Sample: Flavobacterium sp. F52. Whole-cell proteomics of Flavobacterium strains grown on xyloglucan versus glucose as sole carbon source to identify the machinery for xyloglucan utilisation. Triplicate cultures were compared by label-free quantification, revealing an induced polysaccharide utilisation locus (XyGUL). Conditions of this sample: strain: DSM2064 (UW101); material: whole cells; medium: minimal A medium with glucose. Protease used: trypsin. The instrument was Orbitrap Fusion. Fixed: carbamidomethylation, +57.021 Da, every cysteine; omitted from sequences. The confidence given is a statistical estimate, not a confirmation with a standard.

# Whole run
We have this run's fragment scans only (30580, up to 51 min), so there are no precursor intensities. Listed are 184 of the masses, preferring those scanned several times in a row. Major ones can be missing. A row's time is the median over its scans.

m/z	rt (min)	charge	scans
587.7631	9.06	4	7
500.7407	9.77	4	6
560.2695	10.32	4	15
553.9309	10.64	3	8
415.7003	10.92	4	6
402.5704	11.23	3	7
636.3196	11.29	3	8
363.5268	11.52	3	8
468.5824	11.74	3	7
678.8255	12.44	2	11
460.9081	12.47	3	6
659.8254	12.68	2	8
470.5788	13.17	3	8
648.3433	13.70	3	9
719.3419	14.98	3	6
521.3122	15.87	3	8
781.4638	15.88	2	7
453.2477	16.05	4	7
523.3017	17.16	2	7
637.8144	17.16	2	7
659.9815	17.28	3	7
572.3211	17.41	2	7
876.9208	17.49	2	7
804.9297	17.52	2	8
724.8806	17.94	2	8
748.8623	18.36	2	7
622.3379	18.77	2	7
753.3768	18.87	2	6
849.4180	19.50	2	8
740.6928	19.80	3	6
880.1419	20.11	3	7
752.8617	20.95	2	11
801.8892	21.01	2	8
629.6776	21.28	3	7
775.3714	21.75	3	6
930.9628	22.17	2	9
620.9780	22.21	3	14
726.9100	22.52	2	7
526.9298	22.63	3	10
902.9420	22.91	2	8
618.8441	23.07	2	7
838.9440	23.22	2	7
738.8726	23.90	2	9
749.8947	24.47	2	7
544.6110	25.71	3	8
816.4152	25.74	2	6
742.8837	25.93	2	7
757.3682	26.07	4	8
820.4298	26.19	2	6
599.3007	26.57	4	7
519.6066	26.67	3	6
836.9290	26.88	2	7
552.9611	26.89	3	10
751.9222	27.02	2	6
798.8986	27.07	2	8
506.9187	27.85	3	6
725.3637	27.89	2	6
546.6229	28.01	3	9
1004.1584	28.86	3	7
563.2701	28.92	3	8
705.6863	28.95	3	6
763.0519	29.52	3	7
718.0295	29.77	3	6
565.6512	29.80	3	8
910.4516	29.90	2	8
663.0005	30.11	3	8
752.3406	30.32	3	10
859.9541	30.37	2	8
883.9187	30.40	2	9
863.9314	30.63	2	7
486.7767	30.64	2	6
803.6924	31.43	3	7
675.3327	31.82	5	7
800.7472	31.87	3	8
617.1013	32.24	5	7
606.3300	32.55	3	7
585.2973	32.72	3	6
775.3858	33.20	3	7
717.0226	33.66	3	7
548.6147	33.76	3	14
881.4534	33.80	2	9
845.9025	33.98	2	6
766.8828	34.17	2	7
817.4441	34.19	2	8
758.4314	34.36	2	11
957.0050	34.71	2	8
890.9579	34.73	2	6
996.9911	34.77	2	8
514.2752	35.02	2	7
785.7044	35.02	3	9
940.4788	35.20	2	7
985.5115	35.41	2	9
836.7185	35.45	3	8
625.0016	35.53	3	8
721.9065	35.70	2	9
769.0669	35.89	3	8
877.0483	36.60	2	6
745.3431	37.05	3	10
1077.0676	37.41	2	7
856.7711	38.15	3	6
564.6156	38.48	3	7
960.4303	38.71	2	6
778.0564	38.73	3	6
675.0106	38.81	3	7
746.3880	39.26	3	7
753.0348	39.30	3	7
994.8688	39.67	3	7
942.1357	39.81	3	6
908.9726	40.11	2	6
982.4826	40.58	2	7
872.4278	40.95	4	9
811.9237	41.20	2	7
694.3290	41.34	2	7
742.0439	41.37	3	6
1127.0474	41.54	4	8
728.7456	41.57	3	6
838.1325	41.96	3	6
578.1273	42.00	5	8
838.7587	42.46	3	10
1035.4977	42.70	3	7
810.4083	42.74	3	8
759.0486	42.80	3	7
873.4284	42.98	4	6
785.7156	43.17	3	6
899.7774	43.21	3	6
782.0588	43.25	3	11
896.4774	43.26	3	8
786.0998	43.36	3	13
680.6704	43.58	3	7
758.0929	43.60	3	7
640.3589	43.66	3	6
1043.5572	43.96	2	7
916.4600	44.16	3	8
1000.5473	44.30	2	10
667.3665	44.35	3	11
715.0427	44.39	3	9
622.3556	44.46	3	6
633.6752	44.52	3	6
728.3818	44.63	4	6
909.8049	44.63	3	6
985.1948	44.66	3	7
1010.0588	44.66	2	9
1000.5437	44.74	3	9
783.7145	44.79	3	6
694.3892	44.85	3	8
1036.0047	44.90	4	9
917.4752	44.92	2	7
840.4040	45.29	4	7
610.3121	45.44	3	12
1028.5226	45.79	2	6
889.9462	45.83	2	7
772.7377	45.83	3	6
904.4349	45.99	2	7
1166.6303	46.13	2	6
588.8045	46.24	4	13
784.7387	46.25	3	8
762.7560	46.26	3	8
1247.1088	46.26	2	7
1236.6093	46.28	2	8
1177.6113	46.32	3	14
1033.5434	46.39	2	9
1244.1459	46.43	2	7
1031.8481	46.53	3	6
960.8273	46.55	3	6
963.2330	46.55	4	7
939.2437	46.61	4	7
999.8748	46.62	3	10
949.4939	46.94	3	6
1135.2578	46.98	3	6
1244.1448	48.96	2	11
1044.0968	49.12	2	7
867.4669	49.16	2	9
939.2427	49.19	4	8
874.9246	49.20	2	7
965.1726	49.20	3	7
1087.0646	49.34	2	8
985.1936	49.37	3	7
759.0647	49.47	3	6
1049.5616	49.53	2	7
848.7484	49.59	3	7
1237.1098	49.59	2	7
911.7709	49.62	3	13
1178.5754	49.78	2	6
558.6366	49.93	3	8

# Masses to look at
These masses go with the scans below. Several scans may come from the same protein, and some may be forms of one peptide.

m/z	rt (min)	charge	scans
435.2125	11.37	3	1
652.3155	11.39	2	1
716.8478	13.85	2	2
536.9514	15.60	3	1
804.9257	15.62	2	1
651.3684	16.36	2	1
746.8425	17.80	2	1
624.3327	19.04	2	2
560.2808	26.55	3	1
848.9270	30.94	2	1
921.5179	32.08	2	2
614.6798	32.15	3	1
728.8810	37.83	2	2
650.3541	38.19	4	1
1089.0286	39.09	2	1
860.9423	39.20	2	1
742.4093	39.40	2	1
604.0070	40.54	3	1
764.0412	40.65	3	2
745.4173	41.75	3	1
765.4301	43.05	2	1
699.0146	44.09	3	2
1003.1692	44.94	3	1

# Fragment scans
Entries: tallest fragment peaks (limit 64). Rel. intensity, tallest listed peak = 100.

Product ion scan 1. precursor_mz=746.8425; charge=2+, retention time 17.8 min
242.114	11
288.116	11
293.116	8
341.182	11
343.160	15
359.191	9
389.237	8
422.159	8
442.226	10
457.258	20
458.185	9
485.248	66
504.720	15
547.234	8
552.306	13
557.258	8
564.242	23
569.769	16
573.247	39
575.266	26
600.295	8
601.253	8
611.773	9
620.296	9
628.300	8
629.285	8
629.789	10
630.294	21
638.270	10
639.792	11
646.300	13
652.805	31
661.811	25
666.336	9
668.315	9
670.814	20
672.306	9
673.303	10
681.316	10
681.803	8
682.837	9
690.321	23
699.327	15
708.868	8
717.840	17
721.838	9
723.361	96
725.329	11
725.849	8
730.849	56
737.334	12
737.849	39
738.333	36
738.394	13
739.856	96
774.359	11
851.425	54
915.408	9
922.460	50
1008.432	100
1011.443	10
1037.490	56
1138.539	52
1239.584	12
Leading candidate: SFIHPENNSEYR
Reliability: good, 90%
Labelled peaks:
  1008.432 y(8)
  504.720 y(8)(2+)
  573.247 y(9)(2+) +H
  629.789 y(10)(2+) +I
  485.248 b(4)
  564.242 y(9)-H2O(2+)
  738.333 precursor-NH3(2+)

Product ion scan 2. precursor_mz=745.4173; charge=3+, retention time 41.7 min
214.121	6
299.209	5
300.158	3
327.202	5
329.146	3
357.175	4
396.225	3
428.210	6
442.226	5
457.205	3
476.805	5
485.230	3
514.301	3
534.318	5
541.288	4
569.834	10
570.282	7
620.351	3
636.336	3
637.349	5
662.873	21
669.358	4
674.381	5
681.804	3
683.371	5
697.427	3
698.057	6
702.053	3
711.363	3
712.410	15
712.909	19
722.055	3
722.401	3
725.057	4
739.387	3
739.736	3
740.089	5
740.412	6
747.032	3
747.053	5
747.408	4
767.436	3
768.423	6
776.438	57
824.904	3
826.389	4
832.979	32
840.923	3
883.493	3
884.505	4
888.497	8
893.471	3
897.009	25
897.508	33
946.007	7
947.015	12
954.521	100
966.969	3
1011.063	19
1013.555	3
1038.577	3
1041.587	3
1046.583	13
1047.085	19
Leading candidate: AAAIDQLQVWADRVNVPIVR
Reliability: firm, 99%
Protein: Signal recognition particle receptor FtsY (ftsY, A0A444W450, Flavobacterium anhuiense)
Labelled peaks:
  697.427 y(6)
  476.805 y(8)(2+) +RV
  534.318 y(9)(2+) +D
  569.834 y(10)(2+) +A
  662.873 y(11)(2+) +W
  712.410 y(12)(2+) +V
  776.438 y(13)(2+) +Q
  832.979 y(14)(2+) +L
  897.009 y(15)(2+) +Q
  954.521 y(16)(2+) +D
  1011.063 y(17)(2+) +I
  674.381 y(17)(3+)
  1046.583 y(18)(2+) +A
  698.057 y(18)(3+)
  327.202 b(4)
  442.226 b(5) +D
  570.282 b(6) +Q
  683.371 b(7) +L
  767.436 y(13)-H2O(2+)
  888.497 y(15)-NH3(2+)
  946.007 y(16)-NH3(2+)
  893.471 b(9)-NH3
  711.363 b(13)-NH3(2+)
  299.209 a(4)
  739.736 precursor-NH3(3+)
  357.175 int. IDQ
  428.210 int. AIDQ
  485.230 int. DQLQ
  712.909 y(12)(2+) 13C
  897.508 y(15)(2+) 13C
  1047.085 y(18)(2+) 13C

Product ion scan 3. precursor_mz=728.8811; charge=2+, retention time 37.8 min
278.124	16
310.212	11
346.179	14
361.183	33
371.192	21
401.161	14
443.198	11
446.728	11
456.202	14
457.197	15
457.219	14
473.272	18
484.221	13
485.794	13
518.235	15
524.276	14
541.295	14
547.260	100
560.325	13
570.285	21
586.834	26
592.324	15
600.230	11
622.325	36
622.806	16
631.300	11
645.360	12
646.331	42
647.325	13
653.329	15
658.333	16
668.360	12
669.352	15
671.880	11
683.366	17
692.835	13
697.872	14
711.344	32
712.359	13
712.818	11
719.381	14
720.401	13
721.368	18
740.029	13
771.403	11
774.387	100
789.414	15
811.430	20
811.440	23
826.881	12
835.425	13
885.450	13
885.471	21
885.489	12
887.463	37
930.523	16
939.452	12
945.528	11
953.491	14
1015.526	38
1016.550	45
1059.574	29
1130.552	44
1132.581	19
Compared with scan 2, the neutral mass is about 777.48 Da lighter. Shared peaks include that scan's b(6) and b(7). Shifted by that mass, divided by the ion's charge: scan 2's y(17)(2+) to 622.325 (y(10)(2+) here).
Leading candidate: AAAIDQLQVWADR
Reliability: firm, 99%
Protein: Signal recognition particle receptor FtsY (ftsY, A0A444W450, Flavobacterium anhuiense)
Labelled peaks:
  361.183 y(3) +ADR
  547.260 y(4) +W
  646.331 y(5) +V
  774.387 y(6) +Q
  887.463 y(7) +L
  1015.526 y(8) +Q
  1130.552 y(9) +D
  622.325 y(10)(2+) +I
  570.285 b(6)
  683.366 b(7) +L
  811.430 b(8) +Q
  371.192 int. AAID

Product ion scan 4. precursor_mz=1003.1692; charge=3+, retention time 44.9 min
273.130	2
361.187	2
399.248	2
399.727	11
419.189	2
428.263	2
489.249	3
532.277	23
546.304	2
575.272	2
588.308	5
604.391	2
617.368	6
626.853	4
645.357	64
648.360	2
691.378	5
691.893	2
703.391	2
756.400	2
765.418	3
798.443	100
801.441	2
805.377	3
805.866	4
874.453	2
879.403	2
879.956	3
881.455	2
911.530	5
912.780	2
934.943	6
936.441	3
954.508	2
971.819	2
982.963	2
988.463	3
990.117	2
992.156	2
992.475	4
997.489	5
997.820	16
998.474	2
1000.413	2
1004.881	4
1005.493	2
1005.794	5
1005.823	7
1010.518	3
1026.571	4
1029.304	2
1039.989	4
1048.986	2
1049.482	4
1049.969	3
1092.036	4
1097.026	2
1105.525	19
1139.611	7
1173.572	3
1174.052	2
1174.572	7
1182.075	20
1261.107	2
Leading candidate: IFIDGVPMDNFGSSFQINNIPINLADR
Reliability: good, 90%
Labelled peaks:
  361.187 y(3) +ADR
  588.308 y(5) +NL
  798.443 y(7) +PI
  399.727 y(7)(2+)
  911.530 y(8) +I
  1139.611 y(10) +NN
  626.853 y(11)(2+) +I
  879.956 y(16)(2+)
  1010.518 y(18)(2+) +NF
  1182.075 y(21)(2+) +PMD
  645.357 b(6)
  988.463 b(9) +PMD
  1173.572 y(21)-NH3(2+)
  617.368 a(6)
  997.489 precursor-NH3(3+)
  997.820 precursor-NH3(3+) 13C

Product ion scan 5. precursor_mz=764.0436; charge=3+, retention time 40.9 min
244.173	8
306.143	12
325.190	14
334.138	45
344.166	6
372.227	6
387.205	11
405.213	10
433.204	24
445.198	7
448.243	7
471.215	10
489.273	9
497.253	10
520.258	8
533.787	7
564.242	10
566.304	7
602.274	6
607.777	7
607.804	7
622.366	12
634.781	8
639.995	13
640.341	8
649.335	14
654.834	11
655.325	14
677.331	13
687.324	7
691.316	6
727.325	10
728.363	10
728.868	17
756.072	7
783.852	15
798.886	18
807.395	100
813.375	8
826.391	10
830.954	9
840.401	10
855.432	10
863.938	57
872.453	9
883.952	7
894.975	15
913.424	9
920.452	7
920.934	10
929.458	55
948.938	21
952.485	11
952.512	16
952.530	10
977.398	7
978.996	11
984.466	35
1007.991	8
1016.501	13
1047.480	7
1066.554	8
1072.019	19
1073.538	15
Leading candidate: FGEVMLSAFNENSLEHLQPK
Reliability: good, 90%
Labelled peaks:
  372.227 y(3) +QPK
  622.366 y(5) +HL
  654.834 y(11)(2+)
  728.363 y(12)(2+) +F
  807.395 y(14)(2+) +SA
  863.938 y(15)(2+) +L
  929.458 y(16)(2+) +M
  978.996 y(17)(2+) +V
  1072.019 y(19)(2+) +GE
  334.138 b(3) +FGE
  433.204 b(4) +V
  564.242 b(5) +M
  677.331 b(6) +L
  798.886 y(14)-NH3(2+)
  855.432 y(15)-NH3(2+)
  920.452 y(16)-H2O(2+)
  920.934 y(16)-NH3(2+)
  306.143 a(3)
  405.213 a(4)
  649.335 a(6)
  728.868 y(12)(2+) 13C

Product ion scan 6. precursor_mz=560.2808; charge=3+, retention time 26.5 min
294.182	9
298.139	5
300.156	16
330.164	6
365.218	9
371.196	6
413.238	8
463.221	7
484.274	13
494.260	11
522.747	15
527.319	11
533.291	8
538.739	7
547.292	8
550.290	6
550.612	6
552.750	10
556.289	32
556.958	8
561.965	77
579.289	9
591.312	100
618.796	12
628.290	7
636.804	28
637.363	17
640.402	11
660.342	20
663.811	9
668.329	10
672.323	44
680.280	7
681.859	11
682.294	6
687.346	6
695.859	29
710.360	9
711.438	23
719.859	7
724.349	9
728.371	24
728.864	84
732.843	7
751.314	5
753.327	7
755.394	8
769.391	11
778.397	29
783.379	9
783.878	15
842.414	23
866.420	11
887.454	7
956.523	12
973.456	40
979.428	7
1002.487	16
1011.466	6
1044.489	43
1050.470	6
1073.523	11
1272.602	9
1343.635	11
Leading candidate: ITEVYADSYFNTKK
Reliability: good, 90%
Labelled peaks:
  637.363 y(5)
  887.454 y(7) +SY
  1002.487 y(8) +D
  1073.523 y(9) +A
  618.796 y(10)(2+) +Y
  668.329 y(11)(2+) +V
  732.843 y(12)(2+) +E
  783.379 y(13)(2+) +T
  783.878 y(13)(2+) 13C

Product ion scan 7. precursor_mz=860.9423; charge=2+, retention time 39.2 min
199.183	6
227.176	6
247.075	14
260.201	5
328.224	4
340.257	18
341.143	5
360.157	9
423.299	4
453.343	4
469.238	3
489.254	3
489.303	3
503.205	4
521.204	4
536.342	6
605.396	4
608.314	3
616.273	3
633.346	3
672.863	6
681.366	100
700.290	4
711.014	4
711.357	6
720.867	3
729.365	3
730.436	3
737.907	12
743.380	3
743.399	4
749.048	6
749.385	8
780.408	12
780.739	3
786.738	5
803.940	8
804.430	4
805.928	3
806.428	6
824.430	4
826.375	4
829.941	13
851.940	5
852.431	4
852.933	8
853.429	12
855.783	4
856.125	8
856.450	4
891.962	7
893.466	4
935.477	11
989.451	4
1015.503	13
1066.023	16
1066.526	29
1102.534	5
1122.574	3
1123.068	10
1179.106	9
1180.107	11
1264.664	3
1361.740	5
Leading candidate: DMIPNEKLEDYILK
Reliability: firm, 99%
Protein: PhoH-like protein (ybeZ, A0A1G5IWZ5, Flavobacterium anhuiense)
Labelled peaks:
  260.201 y(2) +LK
  536.342 y(4) +YI
  780.408 y(6) +ED
  1264.664 y(10)
  1361.740 y(11) +P
  681.366 y(11)(2+)
  737.907 y(12)(2+) +I
  247.075 b(2) +DM
  360.157 b(3) +I
  700.290 b(6) +PNE
  672.863 y(11)-NH3(2+)
  851.940 precursor-H2O(2+)
  852.431 precursor-NH3(2+)
  341.143 int. PNE
  469.238 int. PNEK

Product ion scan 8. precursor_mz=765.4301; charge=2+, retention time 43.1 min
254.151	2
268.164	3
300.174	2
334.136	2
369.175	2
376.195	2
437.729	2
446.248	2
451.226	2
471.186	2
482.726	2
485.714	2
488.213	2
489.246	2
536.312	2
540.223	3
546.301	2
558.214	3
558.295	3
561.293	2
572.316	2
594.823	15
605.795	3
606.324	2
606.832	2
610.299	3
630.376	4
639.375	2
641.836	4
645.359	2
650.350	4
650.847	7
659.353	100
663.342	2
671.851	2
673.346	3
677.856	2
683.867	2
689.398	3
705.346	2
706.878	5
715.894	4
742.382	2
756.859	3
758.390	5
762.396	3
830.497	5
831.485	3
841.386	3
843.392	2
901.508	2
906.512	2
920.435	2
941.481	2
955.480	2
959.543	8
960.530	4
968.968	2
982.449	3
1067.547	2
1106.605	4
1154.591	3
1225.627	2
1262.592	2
Leading candidate: VLPNFESLEVALAK
Reliability: good, 90%
Protein: Thiol-disulfide oxidoreductase ResA (resA_6, A0AAC9D185, Flavobacterium anhuiense)
Labelled peaks:
  630.376 y(6)
  830.497 y(8) +SL
  959.543 y(9) +E
  1106.605 y(10) +F
  659.353 y(12)(2+) +PN
  715.894 y(13)(2+) +L
  650.350 y(12)-H2O(2+)
  650.847 y(12)-NH3(2+)
  488.213 int. PNFE

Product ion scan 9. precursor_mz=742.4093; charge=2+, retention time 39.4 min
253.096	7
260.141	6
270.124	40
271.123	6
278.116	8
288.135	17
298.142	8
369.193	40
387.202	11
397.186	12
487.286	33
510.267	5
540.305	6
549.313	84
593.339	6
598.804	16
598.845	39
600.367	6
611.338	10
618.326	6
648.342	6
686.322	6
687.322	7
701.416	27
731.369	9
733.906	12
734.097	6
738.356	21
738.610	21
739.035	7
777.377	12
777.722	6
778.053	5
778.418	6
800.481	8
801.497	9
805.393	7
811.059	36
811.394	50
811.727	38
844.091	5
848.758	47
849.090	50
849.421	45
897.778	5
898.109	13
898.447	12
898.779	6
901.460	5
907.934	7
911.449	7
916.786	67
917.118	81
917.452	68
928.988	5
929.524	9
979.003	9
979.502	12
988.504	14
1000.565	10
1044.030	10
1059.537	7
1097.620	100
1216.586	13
Leading candidate: WTVPAEVTLPVGSK
Reliability: firm, 99%
Labelled peaks:
  487.286 y(5)
  600.367 y(6) +L
  701.416 y(7) +T
  800.481 y(8) +V
  929.524 y(9) +E
  1000.565 y(10) +A
  1097.620 y(11) +P
  549.313 y(11)(2+)
  598.845 y(12)(2+) +V
  288.135 b(2) +WT
  387.202 b(3) +V
  540.305 y(11)-H2O(2+)
  270.124 b(2)-H2O
  369.193 b(3)-H2O
  260.141 a(2)
  733.906 precursor-NH3(2+)
  611.338 int. PAEVTL

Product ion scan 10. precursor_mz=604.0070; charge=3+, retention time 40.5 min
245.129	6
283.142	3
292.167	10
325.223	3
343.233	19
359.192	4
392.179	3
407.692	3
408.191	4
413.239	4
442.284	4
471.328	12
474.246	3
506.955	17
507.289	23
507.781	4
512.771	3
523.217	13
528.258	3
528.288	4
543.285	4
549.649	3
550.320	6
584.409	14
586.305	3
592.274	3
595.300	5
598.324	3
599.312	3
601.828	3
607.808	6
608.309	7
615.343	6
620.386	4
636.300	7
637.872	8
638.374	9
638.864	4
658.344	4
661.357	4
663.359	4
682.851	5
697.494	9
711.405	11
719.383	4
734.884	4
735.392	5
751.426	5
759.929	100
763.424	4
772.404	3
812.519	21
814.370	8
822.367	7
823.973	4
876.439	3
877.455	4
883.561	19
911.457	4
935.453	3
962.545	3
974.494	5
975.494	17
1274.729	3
Leading candidate: YKPFYDLADLIKPVK
Reliability: firm, 99%
Labelled peaks:
  343.233 y(3) +PVK
  471.328 y(4) +K
  584.409 y(5) +I
  697.494 y(6) +L
  812.519 y(7) +D
  883.561 y(8) +A
  442.284 y(8)(2+)
  1274.729 y(11) +YDL
  637.872 y(11)(2+)
  711.405 y(12)(2+) +F
  759.929 y(13)(2+) +P
  506.955 y(13)(3+)
  823.973 y(14)(2+) +K
  292.167 b(2) +YK
  814.370 b(6)
  407.692 b(6)(2+)
  325.223 y(3)-H2O
  751.426 y(13)-NH3(2+)
  598.324 precursor-NH3(3+)
  245.129 int. PF
  392.179 int. YDL
  408.191 int. PFY
  413.239 int. LADL
  523.217 int. PFYD
  636.300 int. PFYDL
  507.289 y(13)(3+) 13C
  638.374 y(11)(2+) 13C

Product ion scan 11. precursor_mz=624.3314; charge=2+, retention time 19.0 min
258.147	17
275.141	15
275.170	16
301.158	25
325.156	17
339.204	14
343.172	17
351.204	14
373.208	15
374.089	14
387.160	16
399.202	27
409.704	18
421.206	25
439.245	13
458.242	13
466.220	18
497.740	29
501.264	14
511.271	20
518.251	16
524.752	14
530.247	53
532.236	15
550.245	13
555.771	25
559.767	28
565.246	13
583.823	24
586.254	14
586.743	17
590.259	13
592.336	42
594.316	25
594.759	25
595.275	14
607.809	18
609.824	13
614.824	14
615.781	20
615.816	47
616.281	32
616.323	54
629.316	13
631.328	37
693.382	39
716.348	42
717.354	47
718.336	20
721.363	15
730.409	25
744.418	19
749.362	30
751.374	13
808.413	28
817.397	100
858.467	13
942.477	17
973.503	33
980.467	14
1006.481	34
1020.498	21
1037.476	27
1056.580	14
Leading candidate: KIM(ox)DILQDQK
Reliability: good, 90%
Protein: Biopolymer transport protein (NU08_1498, A0A444VZX2, Flavobacterium anhuiense)
Labelled peaks:
  275.170 y(2) +QK
  518.251 y(4) +QD
  631.328 y(5) +L
  744.418 y(6) +I
  1006.481 y(8) +M(ox)D
  730.409 b(6)
  858.467 b(7) +Q
  973.503 b(8) +D
  258.147 y(2)-NH3
  942.477 y(8)-CH4SO
  592.336 precursor-CH4SO(2+)
  615.816 precursor-NH3(2+)
  616.323 precursor-NH3(2+) 13C

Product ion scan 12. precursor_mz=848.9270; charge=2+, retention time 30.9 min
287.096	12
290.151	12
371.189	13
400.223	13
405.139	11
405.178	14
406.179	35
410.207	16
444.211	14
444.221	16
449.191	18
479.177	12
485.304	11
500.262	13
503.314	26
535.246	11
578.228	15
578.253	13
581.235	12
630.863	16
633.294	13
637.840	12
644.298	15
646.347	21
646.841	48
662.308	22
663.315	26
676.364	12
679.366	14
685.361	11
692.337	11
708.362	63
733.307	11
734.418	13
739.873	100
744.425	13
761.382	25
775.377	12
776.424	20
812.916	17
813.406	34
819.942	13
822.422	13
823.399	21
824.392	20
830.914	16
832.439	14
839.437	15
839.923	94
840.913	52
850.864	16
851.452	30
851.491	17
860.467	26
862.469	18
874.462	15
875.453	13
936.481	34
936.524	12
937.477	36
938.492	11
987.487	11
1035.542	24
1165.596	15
Leading candidate: AFGEKEVLDEFEKR
Reliability: firm, 99%
Protein: PhoH-like protein (ybeZ, A0A1G5IWZ5, Flavobacterium anhuiense)
Labelled peaks:
  708.362 y(5)
  823.399 y(6) +D
  936.481 y(7) +L
  1035.542 y(8) +V
  646.841 y(10)(2+) +KE
  739.873 y(12)(2+) +GE
  813.406 y(13)(2+) +F
  405.178 b(4)
  662.308 b(6) +KE
  761.382 b(7) +V
  874.462 b(8) +L
  633.294 b(11)(2+) +DEF
  637.840 y(10)-H2O(2+)
  644.298 b(6)-H2O
  839.923 precursor-H2O(2+)
  937.477 y(7) 13C

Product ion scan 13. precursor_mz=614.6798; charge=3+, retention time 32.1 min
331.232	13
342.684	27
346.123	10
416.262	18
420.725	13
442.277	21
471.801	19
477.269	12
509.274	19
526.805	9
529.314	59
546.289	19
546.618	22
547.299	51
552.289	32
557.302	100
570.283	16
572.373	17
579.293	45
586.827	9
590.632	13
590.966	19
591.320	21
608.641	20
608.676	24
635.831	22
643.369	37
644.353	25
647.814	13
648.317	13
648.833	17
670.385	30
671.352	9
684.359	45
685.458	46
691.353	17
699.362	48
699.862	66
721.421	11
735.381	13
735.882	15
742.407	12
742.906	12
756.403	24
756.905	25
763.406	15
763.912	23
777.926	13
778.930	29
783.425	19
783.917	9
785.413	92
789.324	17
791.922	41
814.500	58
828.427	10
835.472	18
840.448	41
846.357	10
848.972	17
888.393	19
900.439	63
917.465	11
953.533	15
Leading candidate: RATIDLDDKELQIAIK
Reliability: firm, 99%
Protein: Biopolymer transport protein (NU08_1498, A0A444VZX2, Flavobacterium anhuiense)
Labelled peaks:
  331.232 y(3) +AIK
  572.373 y(5) +QI
  685.458 y(6) +L
  814.500 y(7) +E
  471.801 y(8)(2+) +K
  529.314 y(9)(2+) +D
  586.827 y(10)(2+) +D
  643.369 y(11)(2+) +L
  442.277 b(4)
  557.302 b(5) +D
  670.385 b(6) +L
  785.413 b(7) +D
  900.439 b(8) +D
  579.293 b(10)(2+) +KE
  635.831 b(11)(2+) +L
  699.862 b(12)(2+) +Q
  756.403 b(13)(2+) +I
  791.922 b(14)(2+) +A
  570.283 b(10)-H2O(2+)
  691.353 b(12)-NH3(2+)
  608.676 precursor-H2O(3+)
  756.905 b(13)(2+) 13C

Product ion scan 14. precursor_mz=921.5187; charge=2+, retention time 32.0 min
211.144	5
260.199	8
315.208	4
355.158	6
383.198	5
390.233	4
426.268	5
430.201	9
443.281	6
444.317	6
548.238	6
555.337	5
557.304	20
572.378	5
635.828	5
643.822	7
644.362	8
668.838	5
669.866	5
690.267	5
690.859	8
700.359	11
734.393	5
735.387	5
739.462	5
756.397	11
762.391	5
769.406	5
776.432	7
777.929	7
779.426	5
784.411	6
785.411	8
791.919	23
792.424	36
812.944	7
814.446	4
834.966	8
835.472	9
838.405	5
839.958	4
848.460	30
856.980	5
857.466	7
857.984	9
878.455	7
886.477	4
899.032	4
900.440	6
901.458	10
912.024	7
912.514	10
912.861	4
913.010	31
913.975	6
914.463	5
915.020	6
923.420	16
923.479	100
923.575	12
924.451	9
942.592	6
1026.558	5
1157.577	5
The same neutral mass as scan 13, in a different charge state and at about the same time. Shared peaks include that scan's b(5), b(7), b(8), b(11)(2+), b(13)(2+), b(14)(2+) and y(5).
Leading candidate: RATIDLDDKELQIAIK
Reliability: firm, 99%
Protein: Biopolymer transport protein (NU08_1498, A0A444VZX2, Flavobacterium anhuiense)
Labelled peaks:
  260.199 y(2) +IK
  444.317 y(4) +IA
  572.378 y(5) +Q
  942.592 y(8) +KEL
  557.304 b(5)
  785.411 b(7) +LD
  900.440 b(8) +D
  1157.577 b(10) +KE
  635.828 b(11)(2+) +L
  756.397 b(13)(2+) +QI
  791.919 b(14)(2+) +A
  848.460 b(15)(2+) +I
  834.966 y(15)-NH3(2+)
  690.859 b(12)-H2O(2+)
  839.958 b(15)-NH3(2+)
  912.514 precursor-H2O(2+)
  913.010 precursor-NH3(2+)
  426.268 int. LQIA
  792.424 b(14)(2+) 13C
  835.472 y(15)-NH3(2+) 13C

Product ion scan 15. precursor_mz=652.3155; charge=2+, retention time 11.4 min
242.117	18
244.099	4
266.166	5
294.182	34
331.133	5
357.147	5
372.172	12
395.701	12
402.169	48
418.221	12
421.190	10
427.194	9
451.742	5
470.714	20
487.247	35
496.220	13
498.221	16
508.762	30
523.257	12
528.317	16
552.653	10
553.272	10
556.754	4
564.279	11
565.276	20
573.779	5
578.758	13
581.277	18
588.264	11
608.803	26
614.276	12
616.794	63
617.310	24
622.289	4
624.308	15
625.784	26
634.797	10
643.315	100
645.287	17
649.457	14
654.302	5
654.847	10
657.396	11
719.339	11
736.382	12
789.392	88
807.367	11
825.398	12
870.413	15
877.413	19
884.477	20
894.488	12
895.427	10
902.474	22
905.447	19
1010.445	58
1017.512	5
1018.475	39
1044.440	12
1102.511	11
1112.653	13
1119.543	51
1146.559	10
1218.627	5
Leading candidate: ASENLHKDDFK
Reliability: firm, 99%
Labelled peaks:
  294.182 y(2) +FK
  789.392 y(6)
  902.474 y(7) +L
  451.742 y(7)(2+)
  508.762 y(8)(2+) +N
  616.794 y(10)(2+) +SE
  402.169 b(4)
  895.427 b(8)
  1010.445 b(9) +D
  884.477 y(7)-H2O
  564.279 y(9)-H2O(2+)
  498.221 b(5)-NH3
  877.413 b(8)-H2O
  643.315 precursor-H2O(2+)

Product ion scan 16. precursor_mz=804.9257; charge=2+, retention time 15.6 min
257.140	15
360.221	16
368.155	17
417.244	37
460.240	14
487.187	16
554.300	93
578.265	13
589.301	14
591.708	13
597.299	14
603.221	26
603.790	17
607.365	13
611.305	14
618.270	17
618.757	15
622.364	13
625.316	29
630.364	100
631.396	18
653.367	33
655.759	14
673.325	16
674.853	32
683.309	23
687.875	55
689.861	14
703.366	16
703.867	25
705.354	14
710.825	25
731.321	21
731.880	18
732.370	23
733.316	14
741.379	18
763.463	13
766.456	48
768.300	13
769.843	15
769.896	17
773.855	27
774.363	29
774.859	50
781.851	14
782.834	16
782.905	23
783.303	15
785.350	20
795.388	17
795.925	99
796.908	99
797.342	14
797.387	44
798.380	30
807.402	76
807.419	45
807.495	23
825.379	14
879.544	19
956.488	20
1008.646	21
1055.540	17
Leading candidate: AYDHDKILVHGVGGK
Reliability: firm, 99%
Protein: PhoH-like protein (ybeZ, A0A1G5IWZ5, Flavobacterium anhuiense)
Labelled peaks:
  360.221 y(4)
  417.244 y(5) +G
  554.300 y(6) +H
  653.367 y(7) +V
  766.456 y(8) +L
  879.544 y(9) +I
  630.364 y(12)(2+) +HDK
  687.875 y(13)(2+) +D
  487.187 b(4)
  956.488 b(8)
  1055.540 b(9) +V
  625.316 b(11)(2+) +HG
  674.853 b(12)(2+) +V
  703.366 b(13)(2+) +G
  731.880 b(14)(2+) +G
  825.379 b(7)-H2O
  795.925 precursor-H2O(2+)
  703.867 b(13)(2+) 13C

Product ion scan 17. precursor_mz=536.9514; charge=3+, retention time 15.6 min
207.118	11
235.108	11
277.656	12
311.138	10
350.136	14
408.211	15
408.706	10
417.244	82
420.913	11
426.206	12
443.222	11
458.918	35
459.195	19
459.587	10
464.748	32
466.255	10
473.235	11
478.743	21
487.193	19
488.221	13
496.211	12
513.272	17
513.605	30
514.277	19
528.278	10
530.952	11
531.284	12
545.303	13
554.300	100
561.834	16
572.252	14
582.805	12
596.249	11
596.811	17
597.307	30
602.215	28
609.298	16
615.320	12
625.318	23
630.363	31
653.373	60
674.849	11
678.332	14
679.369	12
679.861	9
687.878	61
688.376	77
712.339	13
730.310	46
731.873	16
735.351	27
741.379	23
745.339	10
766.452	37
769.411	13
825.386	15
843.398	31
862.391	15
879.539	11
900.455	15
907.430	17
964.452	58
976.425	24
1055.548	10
Same neutral mass as scan 16, in a different charge state and at about the same time. Recurring here: scan 16's b(14)(2+), y(5), y(6), y(7), y(8), y(9), y(12)(2+) and y(13)(2+).
Leading candidate: AYDHDKILVHGVGGK
Reliability: firm, 99%
Protein: PhoH-like protein (ybeZ, A0A1G5IWZ5, Flavobacterium anhuiense)
Labelled peaks:
  417.244 y(5)
  554.300 y(6) +H
  277.656 y(6)(2+)
  653.373 y(7) +V
  766.452 y(8) +L
  879.539 y(9) +I
  561.834 y(11)(2+) +DK
  630.363 y(12)(2+) +H
  687.878 y(13)(2+) +D
  458.918 y(13)(3+)
  769.411 y(14)(2+) +Y
  513.272 y(14)(3+)
  235.108 b(2) +AY
  350.136 b(3) +D
  487.193 b(4) +H
  602.215 b(5) +D
  730.310 b(6) +K
  843.398 b(7) +I
  478.743 b(8)(2+) +L
  1055.548 b(9) +V
  528.278 b(9)(2+)
  596.811 b(10)(2+) +H
  625.318 b(11)(2+) +G
  674.849 b(12)(2+) +V
  731.873 b(14)(2+) +GG
  679.369 y(13)-NH3(2+)
  825.386 b(7)-H2O
  459.195 a(4)
  530.952 precursor-H2O(3+)
  531.284 precursor-NH3(3+)
  496.211 int. DHDK
  513.605 y(14)(3+) 13C
  688.376 y(13)(2+) 13C

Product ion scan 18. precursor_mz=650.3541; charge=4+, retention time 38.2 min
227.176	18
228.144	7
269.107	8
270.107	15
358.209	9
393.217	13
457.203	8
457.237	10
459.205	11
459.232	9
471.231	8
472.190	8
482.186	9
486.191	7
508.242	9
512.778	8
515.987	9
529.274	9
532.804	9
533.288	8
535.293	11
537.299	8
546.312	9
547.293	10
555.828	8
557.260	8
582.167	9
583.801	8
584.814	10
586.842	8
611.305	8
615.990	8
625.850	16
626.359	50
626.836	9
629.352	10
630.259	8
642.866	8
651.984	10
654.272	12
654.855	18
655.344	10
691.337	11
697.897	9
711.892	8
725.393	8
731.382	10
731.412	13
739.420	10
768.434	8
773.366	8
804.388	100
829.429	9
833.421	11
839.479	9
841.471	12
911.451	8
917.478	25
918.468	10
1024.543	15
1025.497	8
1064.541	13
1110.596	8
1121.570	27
Leading candidate: IILTRPAVEAGENLGFLPGDMKEK
Reliability: good, 90%
Protein: PhoH-like protein (ybeZ, A0A1G5IWZ5, Flavobacterium anhuiense)
Labelled peaks:
  535.293 y(4)
  804.388 y(7) +PGD
  917.478 y(8) +L
  1064.541 y(9) +F
  1121.570 y(10) +G
  227.176 b(2) +II
  625.850 b(12)(2+)
  739.420 b(14)(2+) +NL
  841.471 b(16)(2+) +GF
  270.107 int. PGD

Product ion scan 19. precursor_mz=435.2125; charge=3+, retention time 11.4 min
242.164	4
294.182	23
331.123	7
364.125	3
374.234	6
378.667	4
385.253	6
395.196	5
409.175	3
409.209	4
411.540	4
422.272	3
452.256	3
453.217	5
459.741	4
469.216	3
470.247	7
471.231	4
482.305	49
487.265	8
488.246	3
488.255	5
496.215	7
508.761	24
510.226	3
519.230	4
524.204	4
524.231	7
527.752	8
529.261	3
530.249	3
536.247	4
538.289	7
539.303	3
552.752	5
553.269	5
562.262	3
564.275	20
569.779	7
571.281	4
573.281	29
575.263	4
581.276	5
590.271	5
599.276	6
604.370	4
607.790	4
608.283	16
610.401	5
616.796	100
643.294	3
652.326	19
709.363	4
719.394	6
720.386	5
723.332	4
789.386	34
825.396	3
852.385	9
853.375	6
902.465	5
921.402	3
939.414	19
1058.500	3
Same neutral mass as scan 15, at another charge and at about the same time. Recurring here: that scan's y(2), y(6), y(7), y(8)(2+) and y(10)(2+).
Leading candidate: ASENLHKDDFK
Reliability: firm, 99%
Labelled peaks:
  294.182 y(2) +FK
  409.209 y(3) +D
  524.231 y(4) +D
  652.326 y(5) +K
  789.386 y(6) +H
  395.196 y(6)(2+)
  902.465 y(7) +L
  508.761 y(8)(2+) +N
  573.281 y(9)(2+) +E
  616.796 y(10)(2+) +S
  564.275 y(9)-H2O(2+)
  607.790 y(10)-H2O(2+)
  608.283 y(10)-NH3(2+)
  331.123 int. SEN
  496.215 int. HKDD

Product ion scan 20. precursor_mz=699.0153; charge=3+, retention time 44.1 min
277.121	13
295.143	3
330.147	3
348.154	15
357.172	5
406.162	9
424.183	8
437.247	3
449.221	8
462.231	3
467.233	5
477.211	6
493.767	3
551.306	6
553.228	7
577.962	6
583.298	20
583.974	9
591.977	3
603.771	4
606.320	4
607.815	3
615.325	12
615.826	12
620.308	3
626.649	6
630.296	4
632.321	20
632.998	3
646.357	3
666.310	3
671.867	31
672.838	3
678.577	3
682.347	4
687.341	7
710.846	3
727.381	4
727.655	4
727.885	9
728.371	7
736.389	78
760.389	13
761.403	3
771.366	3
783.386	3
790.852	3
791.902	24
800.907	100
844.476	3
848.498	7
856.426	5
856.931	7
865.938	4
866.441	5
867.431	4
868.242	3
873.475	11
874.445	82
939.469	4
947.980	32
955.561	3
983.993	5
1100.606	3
Leading candidate: EAFFEELENILNKNQEK
Reliability: firm, 99%
Labelled peaks:
  646.357 y(5)
  760.389 y(6) +N
  873.475 y(7) +L
  437.247 y(7)(2+)
  1100.606 y(9) +NI
  615.325 y(10)(2+) +E
  671.867 y(11)(2+) +L
  736.389 y(12)(2+) +E
  800.907 y(13)(2+) +E
  874.445 y(14)(2+) +F
  583.298 y(14)(3+)
  947.980 y(15)(2+) +F
  632.321 y(15)(3+)
  348.154 b(3) +EAF
  606.320 y(10)-H2O(2+)
  727.381 y(12)-H2O(2+)
  727.885 y(12)-NH3(2+)
  791.902 y(13)-H2O(2+)
  865.938 y(14)-NH3(2+)
  939.469 y(15)-NH3(2+)
  330.147 b(3)-H2O
  477.211 b(4)-H2O
  295.143 int. FF
  406.162 int. FEE
  424.183 int. FFE
  553.228 int. FFEE
  615.826 y(10)(2+) 13C
  866.441 y(14)-NH3(2+) 13C

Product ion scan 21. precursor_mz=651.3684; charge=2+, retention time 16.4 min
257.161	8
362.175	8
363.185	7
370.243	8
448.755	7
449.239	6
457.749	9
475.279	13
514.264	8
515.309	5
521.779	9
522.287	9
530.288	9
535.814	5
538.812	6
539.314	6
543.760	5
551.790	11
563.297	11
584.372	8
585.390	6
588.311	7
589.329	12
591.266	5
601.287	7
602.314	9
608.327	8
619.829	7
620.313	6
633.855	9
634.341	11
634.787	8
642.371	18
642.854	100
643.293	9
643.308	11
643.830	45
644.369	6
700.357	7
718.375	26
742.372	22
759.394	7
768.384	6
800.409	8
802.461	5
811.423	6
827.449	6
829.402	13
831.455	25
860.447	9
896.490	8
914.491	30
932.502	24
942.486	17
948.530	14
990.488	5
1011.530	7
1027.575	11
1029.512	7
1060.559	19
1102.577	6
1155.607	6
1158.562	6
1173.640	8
Leading candidate: KLQTIENSIQK
Reliability: good, 90%
Protein: Glyoxalase (SAMN02927916_2017, A0ABY0LNE2, Flavobacterium anhuiense)
Labelled peaks:
  589.329 y(5)
  718.375 y(6) +E
  831.455 y(7) +I
  932.502 y(8) +T
  1060.559 y(9) +Q
  1173.640 y(10) +L
  370.243 b(3) +KLQ
  584.372 b(5) +TI
  914.491 b(8) +ENS
  457.749 b(8)(2+)
  1027.575 b(9) +I
  257.161 y(2)-H2O
  700.357 y(6)-H2O
  521.779 y(9)-H2O(2+)
  449.239 b(8)-NH3(2+)
  642.371 precursor-H2O(2+)
  642.854 precursor-NH3(2+)

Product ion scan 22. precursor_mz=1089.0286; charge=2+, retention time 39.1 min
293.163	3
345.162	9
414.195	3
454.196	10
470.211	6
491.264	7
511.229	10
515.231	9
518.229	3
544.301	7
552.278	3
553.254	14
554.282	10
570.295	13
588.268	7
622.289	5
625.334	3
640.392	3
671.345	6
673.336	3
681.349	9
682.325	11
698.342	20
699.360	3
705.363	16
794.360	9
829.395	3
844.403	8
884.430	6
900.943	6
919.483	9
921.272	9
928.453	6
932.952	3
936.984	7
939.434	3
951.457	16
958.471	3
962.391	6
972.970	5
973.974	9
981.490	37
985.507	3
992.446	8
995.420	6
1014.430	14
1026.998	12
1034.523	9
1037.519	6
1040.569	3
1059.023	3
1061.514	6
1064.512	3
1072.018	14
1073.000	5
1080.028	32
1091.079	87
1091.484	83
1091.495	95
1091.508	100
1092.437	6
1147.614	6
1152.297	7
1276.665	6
Leading candidate: QSPTGVQMNSIDLTDVNVMK
Reliability: firm, 99%
Labelled peaks:
  491.264 y(4)
  705.363 y(6) +DV
  919.483 y(8) +LT
  1034.523 y(9) +D
  1147.614 y(10) +I
  932.952 y(17)(2+)
  981.490 y(18)(2+) +P
  414.195 b(4)
  570.295 b(6) +GV
  698.342 b(7) +Q
  829.395 b(8) +M
  972.970 y(18)-NH3(2+)
  454.196 b(5)-NH3
  552.278 b(6)-H2O
  553.254 b(6)-NH3
  1080.028 precursor-H2O(2+)
  345.162 int. NVM

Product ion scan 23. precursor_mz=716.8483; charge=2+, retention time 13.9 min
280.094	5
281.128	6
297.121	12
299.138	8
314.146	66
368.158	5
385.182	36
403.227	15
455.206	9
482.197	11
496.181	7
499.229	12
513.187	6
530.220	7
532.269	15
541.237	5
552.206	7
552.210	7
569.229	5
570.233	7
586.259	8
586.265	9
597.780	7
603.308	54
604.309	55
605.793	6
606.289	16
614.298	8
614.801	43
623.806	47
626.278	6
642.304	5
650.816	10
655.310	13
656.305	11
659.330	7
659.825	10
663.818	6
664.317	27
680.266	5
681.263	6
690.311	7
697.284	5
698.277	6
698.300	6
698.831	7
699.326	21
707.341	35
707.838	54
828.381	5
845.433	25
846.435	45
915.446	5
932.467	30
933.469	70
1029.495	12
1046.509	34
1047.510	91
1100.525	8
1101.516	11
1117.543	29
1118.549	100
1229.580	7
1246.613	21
Leading candidate: unidentified
Several fragments fit a peptide of similar m/z: NAQANSEIAENAAK/2 at m/z 715.84, with b(3) 314.146, b(4) 385.182, y(4) 403.227, b(5) 499.229, y(5) 532.269, b(6) 586.259, y(6) 603.308, b(8) 828.381, y(8) 845.433, y(9) 932.467, y(10) 1046.509, y(11) 1117.543

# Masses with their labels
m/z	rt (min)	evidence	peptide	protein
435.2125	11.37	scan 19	ASENLHKDDFK	-
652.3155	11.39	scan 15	ASENLHKDDFK	-
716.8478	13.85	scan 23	unlabelled	-
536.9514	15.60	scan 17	AYDHDKILVHGVGGK	ybeZ
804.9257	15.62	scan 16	AYDHDKILVHGVGGK	ybeZ
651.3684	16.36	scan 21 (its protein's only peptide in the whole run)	KLQTIENSIQK	Glyoxalase (A0ABY0LNE2) (rests on one peptide)
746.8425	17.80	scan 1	SFIHPENNSEYR	-
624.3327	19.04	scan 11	KIM(ox)DILQDQK	Biopolymer transport protein (A0A444VZX2)
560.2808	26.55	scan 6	ITEVYADSYFNTKK	-
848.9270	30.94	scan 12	AFGEKEVLDEFEKR	ybeZ
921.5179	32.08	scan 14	RATIDLDDKELQIAIK	Biopolymer transport protein (A0A444VZX2)
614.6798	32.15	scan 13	RATIDLDDKELQIAIK	Biopolymer transport protein (A0A444VZX2)
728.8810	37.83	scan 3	AAAIDQLQVWADR	ftsY
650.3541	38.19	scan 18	IILTRPAVEAGENLGFLPGDMKEK	ybeZ
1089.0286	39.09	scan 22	QSPTGVQMNSIDLTDVNVMK	-
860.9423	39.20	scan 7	DMIPNEKLEDYILK	ybeZ
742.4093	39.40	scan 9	WTVPAEVTLPVGSK	-
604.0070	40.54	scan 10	YKPFYDLADLIKPVK	-
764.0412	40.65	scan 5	FGEVMLSAFNENSLEHLQPK	-
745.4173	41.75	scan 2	AAAIDQLQVWADRVNVPIVR	ftsY
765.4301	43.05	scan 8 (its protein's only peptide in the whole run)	VLPNFESLEVALAK	Thiol-disulfide oxidoreductase ResA (A0AAC9D185) (rests on one peptide)
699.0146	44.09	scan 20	EAFFEELENILNKNQEK	-
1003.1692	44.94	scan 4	IFIDGVPMDNFGSSFQINNIPINLADR	-

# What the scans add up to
- Scans 2 and 3: 2 peptides of Signal recognition particle receptor FtsY (ftsY, A0A444W450, Flavobacterium anhuiense). These scans cover residues 157-176 of its 317 residues.
- Scans 7, 12, 16, 17 and 18: 4 peptides of PhoH-like protein (ybeZ, A0A1G5IWZ5, Flavobacterium anhuiense). These scans cover residues 45-58, 91-105, 157-180 and 194-207 of its 316 residues.
- Scans 11, 13 and 14: 2 peptides of Biopolymer transport protein (NU08_1498, A0A444VZX2, Flavobacterium anhuiense). These scans cover residues 152-167 and 179-188 of its 203 residues.